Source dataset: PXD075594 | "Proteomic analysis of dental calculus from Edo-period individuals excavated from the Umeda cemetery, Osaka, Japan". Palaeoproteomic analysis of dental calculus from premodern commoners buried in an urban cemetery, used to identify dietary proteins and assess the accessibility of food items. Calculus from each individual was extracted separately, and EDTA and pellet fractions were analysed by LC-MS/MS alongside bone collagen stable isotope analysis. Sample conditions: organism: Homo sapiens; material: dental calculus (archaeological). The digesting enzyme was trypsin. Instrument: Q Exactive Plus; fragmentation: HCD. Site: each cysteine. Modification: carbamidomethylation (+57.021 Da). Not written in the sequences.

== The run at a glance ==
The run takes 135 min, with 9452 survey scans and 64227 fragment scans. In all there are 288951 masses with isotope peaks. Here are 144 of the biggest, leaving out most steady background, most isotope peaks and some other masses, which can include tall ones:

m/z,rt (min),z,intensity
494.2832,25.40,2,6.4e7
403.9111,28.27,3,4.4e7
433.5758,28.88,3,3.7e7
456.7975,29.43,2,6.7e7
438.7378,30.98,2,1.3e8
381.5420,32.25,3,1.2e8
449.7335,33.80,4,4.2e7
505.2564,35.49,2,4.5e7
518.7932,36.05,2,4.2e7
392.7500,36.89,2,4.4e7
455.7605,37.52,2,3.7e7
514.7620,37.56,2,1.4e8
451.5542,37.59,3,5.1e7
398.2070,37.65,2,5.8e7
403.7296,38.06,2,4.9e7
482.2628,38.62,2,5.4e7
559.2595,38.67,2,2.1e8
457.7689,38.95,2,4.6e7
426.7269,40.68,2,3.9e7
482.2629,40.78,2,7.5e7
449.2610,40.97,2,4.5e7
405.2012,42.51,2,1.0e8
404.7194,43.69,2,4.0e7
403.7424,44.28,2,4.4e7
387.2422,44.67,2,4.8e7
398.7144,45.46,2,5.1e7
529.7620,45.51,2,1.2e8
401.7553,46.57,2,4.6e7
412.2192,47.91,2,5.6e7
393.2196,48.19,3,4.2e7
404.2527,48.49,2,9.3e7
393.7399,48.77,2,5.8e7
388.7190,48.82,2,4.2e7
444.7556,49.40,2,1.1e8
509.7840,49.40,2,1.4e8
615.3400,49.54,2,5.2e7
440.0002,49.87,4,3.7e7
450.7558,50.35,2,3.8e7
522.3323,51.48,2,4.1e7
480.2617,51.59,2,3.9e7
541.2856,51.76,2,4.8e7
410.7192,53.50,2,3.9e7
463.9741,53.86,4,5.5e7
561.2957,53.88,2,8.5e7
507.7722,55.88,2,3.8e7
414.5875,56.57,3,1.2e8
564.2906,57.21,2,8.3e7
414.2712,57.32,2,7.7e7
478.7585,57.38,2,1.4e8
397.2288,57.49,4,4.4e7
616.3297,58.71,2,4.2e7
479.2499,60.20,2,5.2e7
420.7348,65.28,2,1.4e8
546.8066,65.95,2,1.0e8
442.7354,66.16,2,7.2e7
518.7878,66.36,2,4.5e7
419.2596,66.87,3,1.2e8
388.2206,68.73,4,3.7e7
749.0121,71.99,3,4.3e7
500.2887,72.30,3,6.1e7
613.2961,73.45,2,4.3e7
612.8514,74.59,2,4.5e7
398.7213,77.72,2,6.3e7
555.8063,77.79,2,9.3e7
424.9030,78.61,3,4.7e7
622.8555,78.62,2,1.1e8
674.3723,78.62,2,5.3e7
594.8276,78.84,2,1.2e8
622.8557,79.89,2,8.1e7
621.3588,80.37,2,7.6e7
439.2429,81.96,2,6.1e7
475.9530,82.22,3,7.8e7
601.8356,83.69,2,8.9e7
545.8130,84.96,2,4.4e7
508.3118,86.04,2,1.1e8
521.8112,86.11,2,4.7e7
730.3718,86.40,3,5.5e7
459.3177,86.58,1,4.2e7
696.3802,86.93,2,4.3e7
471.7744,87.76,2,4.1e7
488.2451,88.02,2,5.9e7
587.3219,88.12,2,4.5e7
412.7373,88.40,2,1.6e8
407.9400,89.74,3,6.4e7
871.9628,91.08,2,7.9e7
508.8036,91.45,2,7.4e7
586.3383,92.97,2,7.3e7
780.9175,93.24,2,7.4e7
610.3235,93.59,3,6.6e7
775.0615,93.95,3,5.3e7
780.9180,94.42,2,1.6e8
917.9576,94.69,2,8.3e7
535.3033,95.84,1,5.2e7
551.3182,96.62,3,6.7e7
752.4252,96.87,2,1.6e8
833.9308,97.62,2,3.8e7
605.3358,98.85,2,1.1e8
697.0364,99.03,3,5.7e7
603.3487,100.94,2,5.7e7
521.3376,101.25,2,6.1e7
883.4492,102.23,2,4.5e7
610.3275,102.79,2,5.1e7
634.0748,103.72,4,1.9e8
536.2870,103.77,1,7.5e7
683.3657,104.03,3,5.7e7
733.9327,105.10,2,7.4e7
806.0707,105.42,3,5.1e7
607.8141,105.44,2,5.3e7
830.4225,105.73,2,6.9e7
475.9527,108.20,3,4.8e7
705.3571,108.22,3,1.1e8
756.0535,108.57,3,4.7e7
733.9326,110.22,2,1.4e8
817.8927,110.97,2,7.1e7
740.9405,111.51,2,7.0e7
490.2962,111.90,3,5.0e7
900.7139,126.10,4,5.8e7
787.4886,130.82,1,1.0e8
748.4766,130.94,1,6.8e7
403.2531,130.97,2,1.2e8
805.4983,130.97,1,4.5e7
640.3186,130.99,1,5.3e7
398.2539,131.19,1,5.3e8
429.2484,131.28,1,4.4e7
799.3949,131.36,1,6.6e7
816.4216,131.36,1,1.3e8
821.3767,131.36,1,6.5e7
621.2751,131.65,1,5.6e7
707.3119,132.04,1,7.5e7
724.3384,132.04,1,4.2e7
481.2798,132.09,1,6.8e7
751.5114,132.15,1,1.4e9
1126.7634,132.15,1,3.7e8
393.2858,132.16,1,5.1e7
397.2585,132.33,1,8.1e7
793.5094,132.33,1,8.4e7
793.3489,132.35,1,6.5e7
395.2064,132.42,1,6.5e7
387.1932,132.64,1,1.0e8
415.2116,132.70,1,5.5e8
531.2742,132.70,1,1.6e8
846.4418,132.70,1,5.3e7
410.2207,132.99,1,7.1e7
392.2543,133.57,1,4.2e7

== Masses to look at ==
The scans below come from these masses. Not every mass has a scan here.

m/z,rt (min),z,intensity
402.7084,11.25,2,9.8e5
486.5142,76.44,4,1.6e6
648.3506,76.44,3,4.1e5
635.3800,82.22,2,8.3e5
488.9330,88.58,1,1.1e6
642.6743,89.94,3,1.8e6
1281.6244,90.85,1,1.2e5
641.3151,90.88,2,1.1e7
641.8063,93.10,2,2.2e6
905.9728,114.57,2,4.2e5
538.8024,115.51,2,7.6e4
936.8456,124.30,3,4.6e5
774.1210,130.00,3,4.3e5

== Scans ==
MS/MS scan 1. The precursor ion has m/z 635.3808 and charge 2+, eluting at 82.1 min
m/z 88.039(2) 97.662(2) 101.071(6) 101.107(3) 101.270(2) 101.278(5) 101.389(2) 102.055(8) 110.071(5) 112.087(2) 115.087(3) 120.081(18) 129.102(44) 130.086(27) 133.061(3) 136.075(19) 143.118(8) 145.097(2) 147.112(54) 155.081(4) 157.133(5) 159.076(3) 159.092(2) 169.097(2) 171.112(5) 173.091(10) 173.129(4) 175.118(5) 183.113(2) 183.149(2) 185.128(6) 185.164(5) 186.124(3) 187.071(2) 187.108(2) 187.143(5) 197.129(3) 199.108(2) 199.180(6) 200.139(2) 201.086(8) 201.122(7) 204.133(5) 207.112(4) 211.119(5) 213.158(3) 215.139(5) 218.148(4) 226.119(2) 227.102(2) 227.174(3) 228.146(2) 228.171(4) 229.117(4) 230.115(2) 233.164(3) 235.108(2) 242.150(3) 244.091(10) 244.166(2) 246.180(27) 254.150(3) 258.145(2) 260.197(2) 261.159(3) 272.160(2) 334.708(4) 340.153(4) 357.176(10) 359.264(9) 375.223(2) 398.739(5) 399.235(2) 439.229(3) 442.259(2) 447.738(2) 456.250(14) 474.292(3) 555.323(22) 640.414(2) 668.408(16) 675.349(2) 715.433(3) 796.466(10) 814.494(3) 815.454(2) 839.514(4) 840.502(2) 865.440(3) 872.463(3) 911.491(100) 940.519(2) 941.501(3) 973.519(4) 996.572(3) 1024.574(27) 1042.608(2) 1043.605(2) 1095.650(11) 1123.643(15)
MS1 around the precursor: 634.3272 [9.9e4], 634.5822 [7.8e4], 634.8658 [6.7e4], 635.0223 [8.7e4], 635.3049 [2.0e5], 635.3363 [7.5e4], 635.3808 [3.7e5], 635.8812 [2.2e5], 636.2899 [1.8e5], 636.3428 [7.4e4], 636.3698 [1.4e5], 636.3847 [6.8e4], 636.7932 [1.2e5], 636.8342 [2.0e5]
What each peak is: y1 (147.11), y2 (246.18), y3 (359.26), y4 (474.29), y6 (715.43), y7 (814.49), y9 (1042.61), b2 (228.15), b4 (456.25), b5 (555.32), b6 (668.41), b6^2+ (334.71), b7 (796.47), b7^2+ (398.74), b8 (911.49), b9 (1024.57), b10 (1123.64), y1-H2O (129.10), y1-NH3 (130.09), y2-H2O (228.17), y7-NH3^2+ (399.24), b2-NH3 (211.12), b4-NH3 (439.23), b8-NH3^2+ (447.74), a6 (640.41), a10 (1095.65), internal-VL-CO (185.16), internal-EV-CO (201.12), internal-VL (213.16), internal-EV (229.12), internal-LQ (242.15), internal-QD (244.09), internal-LQD (357.18), imm D (88.04), imm Q (101.07), imm K (101.11), imm E (102.06), imm R-NH3 (112.09), y9 isotope (1043.61)
Assignment: AREVVLQDIVK
Confidence in the match: very strong

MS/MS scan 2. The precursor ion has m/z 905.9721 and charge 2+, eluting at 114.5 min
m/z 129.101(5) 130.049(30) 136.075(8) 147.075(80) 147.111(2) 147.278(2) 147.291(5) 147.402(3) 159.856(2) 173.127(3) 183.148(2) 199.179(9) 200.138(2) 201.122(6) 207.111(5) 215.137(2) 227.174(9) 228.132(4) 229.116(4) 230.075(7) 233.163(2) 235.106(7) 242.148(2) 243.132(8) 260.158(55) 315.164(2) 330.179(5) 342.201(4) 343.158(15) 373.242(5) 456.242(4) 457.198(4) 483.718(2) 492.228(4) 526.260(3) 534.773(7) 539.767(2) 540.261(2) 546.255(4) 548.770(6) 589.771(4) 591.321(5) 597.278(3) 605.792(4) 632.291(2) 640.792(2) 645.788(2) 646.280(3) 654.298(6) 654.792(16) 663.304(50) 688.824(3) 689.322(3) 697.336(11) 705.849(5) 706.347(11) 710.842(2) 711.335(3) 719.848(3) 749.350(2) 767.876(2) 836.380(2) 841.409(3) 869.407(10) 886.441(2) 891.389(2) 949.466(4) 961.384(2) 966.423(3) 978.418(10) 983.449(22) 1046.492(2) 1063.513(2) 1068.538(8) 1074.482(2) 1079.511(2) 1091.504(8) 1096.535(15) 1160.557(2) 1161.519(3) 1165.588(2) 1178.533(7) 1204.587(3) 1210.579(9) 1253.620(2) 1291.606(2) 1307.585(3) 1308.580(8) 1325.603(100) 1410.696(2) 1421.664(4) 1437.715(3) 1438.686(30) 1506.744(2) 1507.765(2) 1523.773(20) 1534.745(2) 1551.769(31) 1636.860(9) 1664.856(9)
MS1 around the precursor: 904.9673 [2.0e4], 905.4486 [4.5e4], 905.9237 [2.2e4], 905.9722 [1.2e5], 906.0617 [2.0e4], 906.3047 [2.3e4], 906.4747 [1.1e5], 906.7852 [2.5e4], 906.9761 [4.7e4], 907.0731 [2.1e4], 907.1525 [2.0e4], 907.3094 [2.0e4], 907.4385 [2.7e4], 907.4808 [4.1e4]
What each peak is: y1 (147.08), y2 (260.16), y3 (373.24), b2 (235.11), b5 (591.32), b6 (706.35), b7 (869.41), b8 (983.45), b8^2+ (492.23), b9 (1096.54), b9^2+ (548.77), b10 (1210.58), b10^2+ (605.79), b11 (1325.60), b11^2+ (663.30), b12 (1438.69), b12^2+ (719.85), b13 (1551.77), b14 (1664.86), y1-NH3 (130.05), y2-H2O (242.15), y2-NH3 (243.13), b3-H2O (330.18), b6-NH3 (689.32), b8-NH3 (966.42), b8-NH3^2+ (483.72), b9-NH3 (1079.51), b9-H2O^2+ (539.77), b9-NH3^2+ (540.26), b10-NH3^2+ (597.28), b11-H2O (1307.59), b11-NH3 (1308.58), b11-H2O^2+ (654.30), b11-NH3^2+ (654.79), b12-NH3 (1421.66), b12-H2O^2+ (710.84), b12-NH3^2+ (711.34), b13-NH3 (1534.75), b13-NH3^2+ (767.88), a2 (207.11), a7 (841.41), a9 (1068.54), a12 (1410.70), a13 (1523.77), a14 (1636.86), internal-SI-CO (173.13), internal-IL-CO (199.18), internal-NL-CO (200.14), internal-SI (201.12), internal-IL (227.17), internal-NL (228.13), internal-DI (229.12), internal-ND (230.08), internal-DIL (342.20), internal-LND (343.16), internal-LNDI (456.24), internal-NLND (457.20), imm Y (136.08)
Assignment: FSISRDYNLNDILLQ
Confidence in the match: very strong

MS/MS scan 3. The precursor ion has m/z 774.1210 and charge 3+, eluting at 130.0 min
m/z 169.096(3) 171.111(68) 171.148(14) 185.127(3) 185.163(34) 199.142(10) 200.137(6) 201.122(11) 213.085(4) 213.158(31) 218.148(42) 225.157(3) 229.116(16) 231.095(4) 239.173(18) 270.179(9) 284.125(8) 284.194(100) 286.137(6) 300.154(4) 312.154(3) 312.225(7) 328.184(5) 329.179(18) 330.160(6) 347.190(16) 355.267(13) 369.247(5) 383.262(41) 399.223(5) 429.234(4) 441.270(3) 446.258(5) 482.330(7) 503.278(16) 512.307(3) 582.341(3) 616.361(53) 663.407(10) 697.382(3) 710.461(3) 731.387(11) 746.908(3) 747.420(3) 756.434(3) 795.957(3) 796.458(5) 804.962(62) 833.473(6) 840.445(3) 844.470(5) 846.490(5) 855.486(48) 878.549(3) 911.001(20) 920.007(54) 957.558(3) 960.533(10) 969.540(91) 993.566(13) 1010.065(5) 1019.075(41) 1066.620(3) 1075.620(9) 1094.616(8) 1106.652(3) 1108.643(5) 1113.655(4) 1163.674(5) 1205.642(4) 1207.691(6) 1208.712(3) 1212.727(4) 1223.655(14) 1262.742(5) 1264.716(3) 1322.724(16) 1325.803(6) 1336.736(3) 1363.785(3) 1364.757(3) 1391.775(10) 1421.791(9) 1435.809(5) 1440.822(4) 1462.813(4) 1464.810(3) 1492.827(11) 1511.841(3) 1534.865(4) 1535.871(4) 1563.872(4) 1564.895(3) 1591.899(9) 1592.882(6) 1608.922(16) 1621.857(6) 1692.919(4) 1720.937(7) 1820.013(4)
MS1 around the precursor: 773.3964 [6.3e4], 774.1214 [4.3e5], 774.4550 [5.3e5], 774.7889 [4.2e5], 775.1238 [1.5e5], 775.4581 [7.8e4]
What each peak is: y2 (218.15), y3 (347.19), y4 (446.26), y5 (503.28), y6 (616.36), y7 (731.39), y8 (844.47), y9 (957.56), y10 (1113.66), y11 (1212.73), y12 (1325.80), y12^2+ (663.41), y13 (1440.82), y14^2+ (756.43), y15 (1608.92), y15^2+ (804.96), y16^2+ (855.49), y17^2+ (920.01), y18^2+ (969.54), y19^2+ (1019.08), y20^2+ (1075.62), b2 (171.11), b3 (284.19), b4 (383.26), b5 (482.33), b12 (1207.69), b13 (1363.79), y2-H2O (200.14), y2-NH3 (201.12), y3-H2O (329.18), y3-NH3 (330.16), y4-NH3 (429.23), y15-NH3 (1591.90), y15-H2O^2+ (795.96), y17-H2O^2+ (911.00), y18-H2O^2+ (960.53), y19-H2O^2+ (1010.07), y20-H2O^2+ (1066.62), a4 (355.27), internal-PA (169.10), internal-VV-CO (171.15), internal-VI-CO (185.16), internal-VV (199.14), internal-ET-H2O (213.09), internal-VI (213.16), internal-VE (229.12), internal-ET (231.10), internal-LGV (270.18), internal-DLG (286.14), internal-ADI (300.15), internal-VIV (312.23), internal-VVE (328.18), internal-ADIV (399.22), internal-IVVE (441.27), y15-H2O^2+ isotope (796.46)
Assignment: AVIVVETPADIVRLLDLGVEAK
Confidence in the match: very strong

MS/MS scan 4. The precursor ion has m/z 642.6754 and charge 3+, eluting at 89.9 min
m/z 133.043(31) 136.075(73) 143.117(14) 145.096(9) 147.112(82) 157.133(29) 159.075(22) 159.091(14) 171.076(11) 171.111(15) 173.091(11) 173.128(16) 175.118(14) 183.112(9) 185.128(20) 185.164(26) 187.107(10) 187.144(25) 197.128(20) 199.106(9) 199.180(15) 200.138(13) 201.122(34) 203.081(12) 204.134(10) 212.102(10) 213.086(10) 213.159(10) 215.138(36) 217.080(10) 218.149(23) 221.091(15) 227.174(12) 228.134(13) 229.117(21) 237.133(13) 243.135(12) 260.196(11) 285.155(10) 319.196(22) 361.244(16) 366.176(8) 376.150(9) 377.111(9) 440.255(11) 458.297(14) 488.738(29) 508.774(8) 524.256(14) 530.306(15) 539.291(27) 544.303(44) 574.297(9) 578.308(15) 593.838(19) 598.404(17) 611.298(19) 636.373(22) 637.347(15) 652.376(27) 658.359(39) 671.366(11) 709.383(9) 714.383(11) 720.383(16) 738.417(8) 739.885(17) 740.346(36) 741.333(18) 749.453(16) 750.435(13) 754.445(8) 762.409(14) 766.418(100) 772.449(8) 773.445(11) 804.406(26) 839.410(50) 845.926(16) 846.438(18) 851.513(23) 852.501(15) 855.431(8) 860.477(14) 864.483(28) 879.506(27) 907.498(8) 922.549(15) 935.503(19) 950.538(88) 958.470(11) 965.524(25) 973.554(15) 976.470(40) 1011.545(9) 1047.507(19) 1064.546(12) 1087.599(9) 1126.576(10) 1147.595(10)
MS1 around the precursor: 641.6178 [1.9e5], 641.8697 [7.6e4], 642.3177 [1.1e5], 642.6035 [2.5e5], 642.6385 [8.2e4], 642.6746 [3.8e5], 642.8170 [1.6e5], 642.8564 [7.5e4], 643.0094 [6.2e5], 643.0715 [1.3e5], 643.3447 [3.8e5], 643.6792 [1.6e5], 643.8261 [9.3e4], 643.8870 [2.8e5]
What each peak is: y1 (147.11), y2 (218.15), y3 (319.20), y5 (611.30), y6 (740.35), y7 (839.41), y8 (976.47), y8^2+ (488.74), y9 (1047.51), y9^2+ (524.26), b5 (539.29), b6 (652.38), b7 (766.42), b8 (879.51), b8^2+ (440.26), b9 (950.54), b10 (1087.60), b10^2+ (544.30), b11^2+ (593.84), b12^2+ (658.36), b13^2+ (739.89), b14^2+ (804.41), y2-H2O (200.14), y2-NH3 (201.12), y8-H2O (958.47), b15-H2O^2+ (845.93), a9 (922.55), internal-GI-CO (143.12), internal-TA-CO (145.10), internal-IA-CO (157.13), internal-GI (171.11), internal-TA (173.09), internal-IA (185.13), internal-IT-CO (187.14), internal-IT-H2O (197.13), internal-IT (215.14), internal-IN (228.13), internal-VE (229.12), internal-HV (237.13), internal-HVE (366.18), imm Y (136.08)
Assignment: [Gln->pyro-Glu]-QRGITINIAHVEYETAK
Confidence in the match: very strong

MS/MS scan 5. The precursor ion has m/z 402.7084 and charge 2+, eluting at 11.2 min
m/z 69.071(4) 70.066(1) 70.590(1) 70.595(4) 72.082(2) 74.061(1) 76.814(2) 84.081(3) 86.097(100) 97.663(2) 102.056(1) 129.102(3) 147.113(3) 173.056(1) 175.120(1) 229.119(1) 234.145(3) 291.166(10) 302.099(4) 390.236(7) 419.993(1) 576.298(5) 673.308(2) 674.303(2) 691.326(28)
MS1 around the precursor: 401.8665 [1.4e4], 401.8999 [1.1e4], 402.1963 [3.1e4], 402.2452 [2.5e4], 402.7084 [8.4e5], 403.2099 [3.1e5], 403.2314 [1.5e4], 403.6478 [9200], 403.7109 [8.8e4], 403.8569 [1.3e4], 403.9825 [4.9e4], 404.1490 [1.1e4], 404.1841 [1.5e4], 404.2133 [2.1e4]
What each peak is: y1 (147.11), y2 (234.15), y3 (291.17), y4 (390.24), y6 (576.30), y7 (691.33), b2 (229.12), y1-H2O (129.10), y7-NH3 (674.30), internal-DG (173.06), internal-DGE (302.10), imm V (72.08), imm K-NH3 (84.08), imm L/I (86.10), imm E (102.06)
Assignment: IDGEVGSK
Confidence in the match: very strong

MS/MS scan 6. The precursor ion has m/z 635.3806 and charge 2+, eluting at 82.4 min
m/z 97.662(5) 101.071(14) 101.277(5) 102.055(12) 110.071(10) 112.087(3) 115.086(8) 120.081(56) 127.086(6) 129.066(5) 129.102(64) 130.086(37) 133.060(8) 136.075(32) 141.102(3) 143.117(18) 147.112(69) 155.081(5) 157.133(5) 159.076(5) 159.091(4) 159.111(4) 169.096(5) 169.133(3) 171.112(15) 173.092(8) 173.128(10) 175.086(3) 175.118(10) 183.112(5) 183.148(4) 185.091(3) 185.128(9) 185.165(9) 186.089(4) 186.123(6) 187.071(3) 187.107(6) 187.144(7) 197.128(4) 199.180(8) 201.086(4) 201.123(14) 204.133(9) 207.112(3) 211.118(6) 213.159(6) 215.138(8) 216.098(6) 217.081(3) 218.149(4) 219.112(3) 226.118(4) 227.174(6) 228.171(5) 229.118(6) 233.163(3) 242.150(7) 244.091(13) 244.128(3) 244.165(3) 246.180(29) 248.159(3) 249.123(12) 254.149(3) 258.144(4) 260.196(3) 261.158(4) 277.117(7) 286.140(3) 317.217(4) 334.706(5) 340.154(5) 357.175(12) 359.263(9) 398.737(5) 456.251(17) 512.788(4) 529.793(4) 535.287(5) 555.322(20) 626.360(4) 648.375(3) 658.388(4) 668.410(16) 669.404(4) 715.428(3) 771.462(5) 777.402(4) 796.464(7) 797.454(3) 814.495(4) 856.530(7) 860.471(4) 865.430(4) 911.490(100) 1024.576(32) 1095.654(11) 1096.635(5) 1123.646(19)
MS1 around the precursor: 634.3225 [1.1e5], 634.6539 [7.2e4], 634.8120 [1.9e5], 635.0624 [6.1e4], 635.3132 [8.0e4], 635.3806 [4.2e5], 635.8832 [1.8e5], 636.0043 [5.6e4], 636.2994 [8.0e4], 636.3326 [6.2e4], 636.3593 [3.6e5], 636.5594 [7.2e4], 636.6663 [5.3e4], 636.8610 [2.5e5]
The same precursor as scan 1 and at about the same time. Recurring here: scan 1's b8, b9, b10, y1, y2, y3, y6 and y7.
What each peak is: y1 (147.11), y2 (246.18), y3 (359.26), y6 (715.43), y7 (814.50), b4 (456.25), b5 (555.32), b6 (668.41), b6^2+ (334.71), b7 (796.46), b7^2+ (398.74), b8 (911.49), b9 (1024.58), b9^2+ (512.79), b10 (1123.65), y1-H2O (129.10), y1-NH3 (130.09), y2-H2O (228.17), b2-NH3 (211.12), b3-NH3 (340.15), a10 (1095.65), prec-H2O^2+ (626.36), internal-LQD (357.18), imm Q (101.07), imm E (102.06), imm R-NH3 (112.09)
Assignment: AREVVLQDIVK
Confidence in the match: very strong

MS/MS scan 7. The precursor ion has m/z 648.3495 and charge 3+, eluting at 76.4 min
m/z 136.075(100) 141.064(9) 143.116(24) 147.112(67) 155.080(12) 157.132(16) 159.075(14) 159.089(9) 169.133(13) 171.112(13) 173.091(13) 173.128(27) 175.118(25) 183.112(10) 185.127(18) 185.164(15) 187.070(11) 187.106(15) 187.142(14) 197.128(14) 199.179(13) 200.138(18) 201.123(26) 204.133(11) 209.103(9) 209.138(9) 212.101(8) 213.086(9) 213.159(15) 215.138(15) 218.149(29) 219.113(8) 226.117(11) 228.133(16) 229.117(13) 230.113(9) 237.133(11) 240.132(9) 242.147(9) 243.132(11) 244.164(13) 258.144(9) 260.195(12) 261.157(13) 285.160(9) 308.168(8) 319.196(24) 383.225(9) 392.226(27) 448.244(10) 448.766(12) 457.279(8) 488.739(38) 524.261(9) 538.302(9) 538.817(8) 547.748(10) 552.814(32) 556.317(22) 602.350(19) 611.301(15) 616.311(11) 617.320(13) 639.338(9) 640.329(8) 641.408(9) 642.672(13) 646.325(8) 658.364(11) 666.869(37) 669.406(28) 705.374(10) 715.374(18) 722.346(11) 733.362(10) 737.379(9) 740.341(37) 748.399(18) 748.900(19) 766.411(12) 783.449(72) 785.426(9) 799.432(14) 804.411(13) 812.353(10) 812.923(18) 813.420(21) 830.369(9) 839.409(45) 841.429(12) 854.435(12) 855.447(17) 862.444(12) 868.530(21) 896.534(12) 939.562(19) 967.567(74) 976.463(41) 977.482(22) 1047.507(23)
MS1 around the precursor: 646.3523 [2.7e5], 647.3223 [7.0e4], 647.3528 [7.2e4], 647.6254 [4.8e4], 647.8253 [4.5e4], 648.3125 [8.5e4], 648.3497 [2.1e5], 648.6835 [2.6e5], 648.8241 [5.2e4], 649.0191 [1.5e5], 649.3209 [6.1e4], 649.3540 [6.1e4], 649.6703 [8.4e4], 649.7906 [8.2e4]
Against scan 4, the neutral mass is about 17.02 Da heavier. Shared peaks include that scan's y3, y5, y6, y7, y8, y8^2+, y9 and y9^2+. Moved by the same mass, divided by the ion's charge: scan 4's b5 to 556.32, b6 to 669.41, b7 to 783.45, b8 to 896.53, b8^2+ to 448.77.
What each peak is: y1 (147.11), y2 (218.15), y3 (319.20), y4 (448.24), y5 (611.30), y6 (740.34), y7 (839.41), y8 (976.46), y8^2+ (488.74), y9 (1047.51), y9^2+ (524.26), b5 (556.32), b6 (669.41), b7 (783.45), b7^2+ (392.23), b8 (896.53), b8^2+ (448.77), b9 (967.57), b10^2+ (552.81), b11^2+ (602.35), b12^2+ (666.87), b13^2+ (748.40), b14^2+ (812.92), y2-H2O (200.14), y2-NH3 (201.12), b5-H2O (538.30), b7-NH3 (766.41), b7-H2O^2+ (383.23), b12-NH3^2+ (658.36), b14-NH3^2+ (804.41), b15-H2O^2+ (854.44), a6 (641.41), a8 (868.53), prec-NH3^3+ (642.67), internal-GI-CO (143.12), internal-TA-H2O (155.08), internal-IA-CO (157.13), internal-GI (171.11), internal-TA (173.09), internal-IA (185.13), internal-IT-CO (187.14), internal-IT-H2O (197.13), internal-AH (209.10), internal-HV-CO (209.14), internal-IT (215.14), internal-IN (228.13), internal-VE (229.12), internal-HV (237.13), imm Y (136.08), b13^2+ isotope (748.90), b14^2+ isotope (813.42)
Assignment: QRGITINIAHVEYETAK
Confidence in the match: very strong

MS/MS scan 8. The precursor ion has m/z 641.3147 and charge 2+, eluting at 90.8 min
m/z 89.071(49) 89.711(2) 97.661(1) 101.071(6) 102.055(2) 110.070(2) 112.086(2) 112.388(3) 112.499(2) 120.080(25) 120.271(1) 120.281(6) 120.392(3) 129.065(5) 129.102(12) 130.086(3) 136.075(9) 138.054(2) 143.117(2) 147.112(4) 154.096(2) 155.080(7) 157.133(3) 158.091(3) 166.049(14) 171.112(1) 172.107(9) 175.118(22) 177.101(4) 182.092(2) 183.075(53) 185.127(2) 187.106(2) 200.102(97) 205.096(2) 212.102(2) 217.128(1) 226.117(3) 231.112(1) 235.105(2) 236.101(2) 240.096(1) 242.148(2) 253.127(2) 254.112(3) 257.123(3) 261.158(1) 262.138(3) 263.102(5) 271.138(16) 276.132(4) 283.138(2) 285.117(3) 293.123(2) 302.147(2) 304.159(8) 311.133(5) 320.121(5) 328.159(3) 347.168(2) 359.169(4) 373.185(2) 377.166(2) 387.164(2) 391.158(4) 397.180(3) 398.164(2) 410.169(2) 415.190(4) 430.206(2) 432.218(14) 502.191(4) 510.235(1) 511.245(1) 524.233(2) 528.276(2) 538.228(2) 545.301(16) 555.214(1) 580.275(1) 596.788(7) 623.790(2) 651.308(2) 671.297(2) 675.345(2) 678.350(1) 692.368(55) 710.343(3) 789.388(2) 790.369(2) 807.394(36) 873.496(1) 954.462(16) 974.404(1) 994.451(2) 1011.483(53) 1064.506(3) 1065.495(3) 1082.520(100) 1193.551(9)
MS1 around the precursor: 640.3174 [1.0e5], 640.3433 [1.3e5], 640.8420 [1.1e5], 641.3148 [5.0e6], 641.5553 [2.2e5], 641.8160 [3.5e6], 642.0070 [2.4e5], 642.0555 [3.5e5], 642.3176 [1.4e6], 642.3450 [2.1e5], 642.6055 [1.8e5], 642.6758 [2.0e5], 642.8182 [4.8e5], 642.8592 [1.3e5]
What each peak is: y1 (175.12), y2 (304.16), y3 (432.22), y4 (545.30), y5 (692.37), y6 (807.39), y7 (954.46), y8 (1011.48), y9 (1082.52), b2 (200.10), b3 (271.14), b4 (328.16), y1-NH3 (158.09), y3-NH3 (415.19), y4-NH3 (528.28), y5-NH3 (675.35), y6-H2O (789.39), y6-NH3 (790.37), y8-NH3 (994.45), y9-H2O (1064.51), y9-NH3 (1065.50), y10-NH3 (1193.55), y10-H2O^2+ (596.79), b2-H2O (182.09), b2-NH3 (183.08), b3-H2O (253.13), b3-NH3 (254.11), b4-NH3 (311.13), a2 (172.11), internal-AG (129.07), internal-GF-CO (177.10), internal-GF (205.10), internal-FD-CO (235.11), internal-LQ (242.15), internal-QAG (257.12), internal-FL (261.16), internal-FD (263.10), internal-AGF (276.13), internal-GFD (320.12), internal-AGFD (391.16), internal-FDF (410.17), imm Q (101.07), imm E (102.06), imm R-NH3 (112.09), imm F (120.08)
Assignment: AQAGFDFLQER
Confidence in the match: very strong

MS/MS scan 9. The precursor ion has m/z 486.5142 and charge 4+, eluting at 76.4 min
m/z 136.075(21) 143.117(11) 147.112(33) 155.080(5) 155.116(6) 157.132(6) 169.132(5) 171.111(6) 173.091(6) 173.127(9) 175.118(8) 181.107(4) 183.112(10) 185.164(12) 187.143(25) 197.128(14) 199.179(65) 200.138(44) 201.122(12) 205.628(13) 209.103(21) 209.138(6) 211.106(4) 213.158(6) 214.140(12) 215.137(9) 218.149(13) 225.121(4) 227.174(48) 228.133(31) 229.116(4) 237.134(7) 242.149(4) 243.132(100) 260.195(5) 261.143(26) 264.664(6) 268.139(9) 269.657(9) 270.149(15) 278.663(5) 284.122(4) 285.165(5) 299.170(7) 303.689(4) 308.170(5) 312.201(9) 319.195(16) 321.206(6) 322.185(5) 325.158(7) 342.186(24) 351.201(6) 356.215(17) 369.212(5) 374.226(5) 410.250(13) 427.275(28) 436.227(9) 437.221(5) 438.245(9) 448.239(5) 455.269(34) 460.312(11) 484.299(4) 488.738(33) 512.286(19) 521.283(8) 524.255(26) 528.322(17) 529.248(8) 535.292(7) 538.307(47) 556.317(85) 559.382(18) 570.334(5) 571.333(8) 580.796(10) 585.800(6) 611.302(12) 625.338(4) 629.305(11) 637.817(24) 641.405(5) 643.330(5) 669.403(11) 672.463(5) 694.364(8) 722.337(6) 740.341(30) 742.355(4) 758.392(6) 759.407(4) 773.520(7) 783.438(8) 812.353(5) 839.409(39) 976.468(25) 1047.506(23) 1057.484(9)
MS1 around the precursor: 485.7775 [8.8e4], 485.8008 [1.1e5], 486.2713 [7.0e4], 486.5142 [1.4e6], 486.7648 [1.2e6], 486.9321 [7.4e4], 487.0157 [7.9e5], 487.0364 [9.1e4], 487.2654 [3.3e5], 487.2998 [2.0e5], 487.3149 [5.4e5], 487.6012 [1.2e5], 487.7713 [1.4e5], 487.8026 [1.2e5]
Same neutral mass as scan 7, at another charge and at about the same time. The peaks in common include scan 7's y4, y5, y6, y7, y8, y8^2+, y9 and y9^2+.
What each peak is: y1 (147.11), y2 (218.15), y3 (319.20), y4 (448.24), y5 (611.30), y6 (740.34), y7 (839.41), y8 (976.47), y8^2+ (488.74), y9 (1047.51), y9^2+ (524.26), y10^2+ (580.80), y11^2+ (637.82), y12^2+ (694.36), b2 (285.17), b3 (342.19), b4 (455.27), b5 (556.32), b5^2+ (278.66), b6 (669.40), b7 (783.44), y2-H2O (200.14), y2-NH3 (201.12), y6-H2O (722.34), y11-NH3^2+ (629.31), b2-NH3 (268.14), b3-NH3 (325.16), b4-NH3 (438.25), b5-H2O (538.31), b5-H2O^2+ (269.66), b5-NH3^2+ (270.15), a4 (427.28), a5 (528.32), a6 (641.41), internal-GI-CO (143.12), internal-TA-H2O (155.08), internal-GI (171.11), internal-TA (173.09), internal-AH-CO (181.11), internal-IT-CO (187.14), internal-IT-H2O (197.13), internal-AH (209.10), internal-HV-CO (209.14), internal-VE-H2O (211.11), internal-IT (215.14), internal-IN (228.13), internal-VE (229.12), internal-HV (237.13), internal-NIA (299.17), internal-AHV (308.17), internal-IAH (322.19), internal-NIAH (436.23), imm Y (136.08)
Assignment: QRGITINIAHVEYETAK
Confidence in the match: very strong

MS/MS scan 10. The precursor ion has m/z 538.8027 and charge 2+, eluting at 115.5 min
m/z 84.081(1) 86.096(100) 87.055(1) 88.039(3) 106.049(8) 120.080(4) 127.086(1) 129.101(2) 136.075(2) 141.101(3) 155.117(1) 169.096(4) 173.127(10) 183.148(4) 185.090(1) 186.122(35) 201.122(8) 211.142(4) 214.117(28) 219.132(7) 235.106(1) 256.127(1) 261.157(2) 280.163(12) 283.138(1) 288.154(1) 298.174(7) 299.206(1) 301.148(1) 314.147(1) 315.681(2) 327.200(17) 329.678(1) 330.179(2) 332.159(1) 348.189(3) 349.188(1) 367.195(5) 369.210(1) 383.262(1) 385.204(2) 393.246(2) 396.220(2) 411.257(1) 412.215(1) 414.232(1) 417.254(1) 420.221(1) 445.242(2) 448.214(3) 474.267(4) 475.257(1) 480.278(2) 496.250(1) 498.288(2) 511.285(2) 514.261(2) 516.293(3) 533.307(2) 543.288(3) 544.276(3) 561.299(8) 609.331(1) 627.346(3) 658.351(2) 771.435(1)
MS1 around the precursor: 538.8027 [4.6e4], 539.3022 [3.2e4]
What each peak is: y1 (106.05), y2 (219.13), y5 (516.29), b2 (214.12), b3 (327.20), b4 (474.27), b5 (561.30), b6 (658.35), b7 (771.44), y1-H2O (88.04), y2-H2O (201.12), y3-H2O (288.15), y5-H2O (498.29), b5-H2O (543.29), b5-NH3 (544.28), a1 (87.06), a2 (186.12), a3 (299.21), a5 (533.31), internal-PL-CO (183.15), internal-SP (185.09), internal-PL (211.14), internal-FS (235.11), internal-IF (261.16), internal-SPL-H2O (280.16), internal-SPL (298.17), internal-FSP-H2O (314.15), internal-IFS-H2O (330.18), internal-FSP (332.16), internal-IFS (348.19), internal-SPLS (385.20), internal-PLSI (411.26), internal-IFSP (445.24), imm L/I (86.10), imm F (120.08)
Assignment: NVIFSPLSIS
Confidence in the match: very strong

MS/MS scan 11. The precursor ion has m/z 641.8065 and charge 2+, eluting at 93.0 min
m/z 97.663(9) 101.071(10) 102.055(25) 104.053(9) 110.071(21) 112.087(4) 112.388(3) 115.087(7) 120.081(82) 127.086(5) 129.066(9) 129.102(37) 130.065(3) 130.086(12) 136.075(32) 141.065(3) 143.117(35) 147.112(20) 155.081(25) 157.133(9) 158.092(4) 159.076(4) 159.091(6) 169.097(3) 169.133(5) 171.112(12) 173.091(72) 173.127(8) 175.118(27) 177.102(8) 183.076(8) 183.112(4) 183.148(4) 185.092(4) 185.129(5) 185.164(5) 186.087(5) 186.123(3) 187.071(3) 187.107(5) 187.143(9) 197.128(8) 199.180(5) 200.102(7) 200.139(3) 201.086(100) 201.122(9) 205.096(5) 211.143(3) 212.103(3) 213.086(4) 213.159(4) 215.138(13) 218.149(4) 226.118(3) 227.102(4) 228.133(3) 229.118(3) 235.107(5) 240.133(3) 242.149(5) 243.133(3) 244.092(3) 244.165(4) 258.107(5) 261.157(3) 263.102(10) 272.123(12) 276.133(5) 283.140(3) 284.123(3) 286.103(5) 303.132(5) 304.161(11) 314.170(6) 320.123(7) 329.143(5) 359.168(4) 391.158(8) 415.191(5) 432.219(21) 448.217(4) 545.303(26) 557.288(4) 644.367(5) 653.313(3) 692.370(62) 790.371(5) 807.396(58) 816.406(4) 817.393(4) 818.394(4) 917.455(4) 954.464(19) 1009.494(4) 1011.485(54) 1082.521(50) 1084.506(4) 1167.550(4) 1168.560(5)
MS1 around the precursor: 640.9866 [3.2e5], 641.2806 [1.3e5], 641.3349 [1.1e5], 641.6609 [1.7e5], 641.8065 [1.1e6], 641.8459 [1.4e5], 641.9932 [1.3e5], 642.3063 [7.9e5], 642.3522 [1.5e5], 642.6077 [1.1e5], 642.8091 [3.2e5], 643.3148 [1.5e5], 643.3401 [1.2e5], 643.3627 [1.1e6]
Compared with scan 8, the neutral mass is about 0.98 Da heavier. The peaks in common include that scan's y2, y3, y4, y5, y6, y7, y8 and y9. Shifted by that mass: that scan's b2 to 201.09, b3 to 272.12, b4 to 329.14.
What each peak is: y1 (175.12), y2 (304.16), y3 (432.22), y4 (545.30), y5 (692.37), y6 (807.40), y7 (954.46), y8 (1011.49), y9 (1082.52), b2 (201.09), b3 (272.12), b4 (329.14), y1-NH3 (158.09), y3-NH3 (415.19), y6-NH3 (790.37), b2-H2O (183.08), a2 (173.09), internal-AG (129.07), internal-GF-CO (177.10), internal-GF (205.10), internal-FD-CO (235.11), internal-LQ (242.15), internal-QE (258.11), internal-FL (261.16), internal-FD (263.10), internal-AGF (276.13), internal-GFD (320.12), internal-AGFD (391.16), imm Q (101.07), imm E (102.06), imm R-NH3 (112.09), imm F (120.08)
Assignment: AQ[Deamidated]AGFDFLQER
Confidence in the match: very strong

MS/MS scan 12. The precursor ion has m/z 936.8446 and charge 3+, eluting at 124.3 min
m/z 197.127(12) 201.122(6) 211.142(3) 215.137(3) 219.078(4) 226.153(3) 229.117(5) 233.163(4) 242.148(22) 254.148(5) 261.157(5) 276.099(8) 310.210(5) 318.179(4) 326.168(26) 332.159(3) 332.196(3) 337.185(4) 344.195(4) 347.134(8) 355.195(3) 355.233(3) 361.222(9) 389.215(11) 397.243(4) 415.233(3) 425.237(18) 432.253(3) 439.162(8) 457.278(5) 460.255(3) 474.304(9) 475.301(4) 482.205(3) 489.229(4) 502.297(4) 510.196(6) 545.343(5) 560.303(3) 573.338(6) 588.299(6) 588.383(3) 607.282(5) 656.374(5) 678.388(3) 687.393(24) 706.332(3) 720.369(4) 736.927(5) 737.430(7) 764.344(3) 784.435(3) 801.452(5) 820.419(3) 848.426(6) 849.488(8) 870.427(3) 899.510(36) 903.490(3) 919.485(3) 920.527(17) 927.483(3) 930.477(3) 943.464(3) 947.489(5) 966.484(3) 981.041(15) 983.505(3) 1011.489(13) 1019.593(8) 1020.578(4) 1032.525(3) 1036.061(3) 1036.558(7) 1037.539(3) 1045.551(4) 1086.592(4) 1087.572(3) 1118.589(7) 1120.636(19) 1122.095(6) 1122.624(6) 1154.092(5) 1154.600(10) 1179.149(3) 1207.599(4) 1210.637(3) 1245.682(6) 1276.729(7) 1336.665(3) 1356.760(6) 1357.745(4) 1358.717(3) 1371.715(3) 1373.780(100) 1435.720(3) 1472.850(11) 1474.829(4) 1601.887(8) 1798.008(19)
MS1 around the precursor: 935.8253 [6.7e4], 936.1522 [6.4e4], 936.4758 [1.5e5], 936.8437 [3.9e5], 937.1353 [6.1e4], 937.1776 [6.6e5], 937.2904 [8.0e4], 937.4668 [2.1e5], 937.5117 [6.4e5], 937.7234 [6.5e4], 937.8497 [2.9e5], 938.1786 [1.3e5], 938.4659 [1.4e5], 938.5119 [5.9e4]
What each peak is: y4 (475.30), y5 (588.38), y7 (849.49), y8 (920.53), y9 (1019.59), y10 (1120.64), y12 (1276.73), y13 (1373.78), y13^2+ (687.39), y14 (1472.85), y14^2+ (736.93), y15 (1601.89), y15^2+ (801.45), y17 (1798.01), y17^2+ (899.51), y18^2+ (981.04), y20^2+ (1118.59), y21^2+ (1154.09), y22^2+ (1210.64), b3 (242.15), b4 (389.22), b5 (502.30), b6 (573.34), b7 (720.37), b8 (848.43), b9 (1011.49), b11 (1207.60), b12 (1336.67), b13 (1435.72), y2-NH3 (201.12), y8-NH3 (903.49), y13-NH3 (1356.76), y13-H2O^2+ (678.39), y19-H2O^2+ (1036.06), y19-NH3^2+ (1036.56), y20-CH4SO^2+ (1086.59), b7-CH4SO (656.37), b8-CH4SO (784.44), b9-CH4SO (947.49), b13-CH4SO (1371.72), a4 (361.22), a5 (474.30), a6 (545.34), internal-PV (197.13), internal-AM[Oxidation] (219.08), internal-VE (229.12), internal-LF-CO (233.16), internal-VPG (254.15), internal-LF (261.16), internal-M[Oxidation]Q (276.10), internal-GLF (318.18), internal-PVE (326.17), internal-LAM[Oxidation] (332.16), internal-FLA (332.20), internal-AM[Oxidation]Q (347.13), internal-PGVT (355.20), internal-PVEV (425.24), internal-M[Oxidation]QY (439.16), internal-YPVE (489.23), internal-AM[Oxidation]QY (510.20), y14^2+ isotope (737.43), y21^2+ isotope (1154.60)
Assignment: AGLFLAM[Oxidation]QYPVEVPGVTVANFLRTAK
Confidence in the match: very strong

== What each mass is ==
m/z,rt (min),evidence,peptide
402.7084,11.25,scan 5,IDGEVGSK
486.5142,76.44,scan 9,QRGITINIAHVEYETAK
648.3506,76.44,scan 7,QRGITINIAHVEYETAK
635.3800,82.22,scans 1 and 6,AREVVLQDIVK
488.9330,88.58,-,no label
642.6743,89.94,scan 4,[Gln->pyro-Glu]-QRGITINIAHVEYETAK
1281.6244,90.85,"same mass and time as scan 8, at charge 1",AQAGFDFLQER
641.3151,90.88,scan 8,AQAGFDFLQER
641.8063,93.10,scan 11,AQ[Deamidated]AGFDFLQER
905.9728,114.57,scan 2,FSISRDYNLNDILLQ
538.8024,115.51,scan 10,NVIFSPLSIS
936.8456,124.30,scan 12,AGLFLAM[Oxidation]QYPVEVPGVTVANFLRTAK
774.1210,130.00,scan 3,AVIVVETPADIVRLLDLGVEAK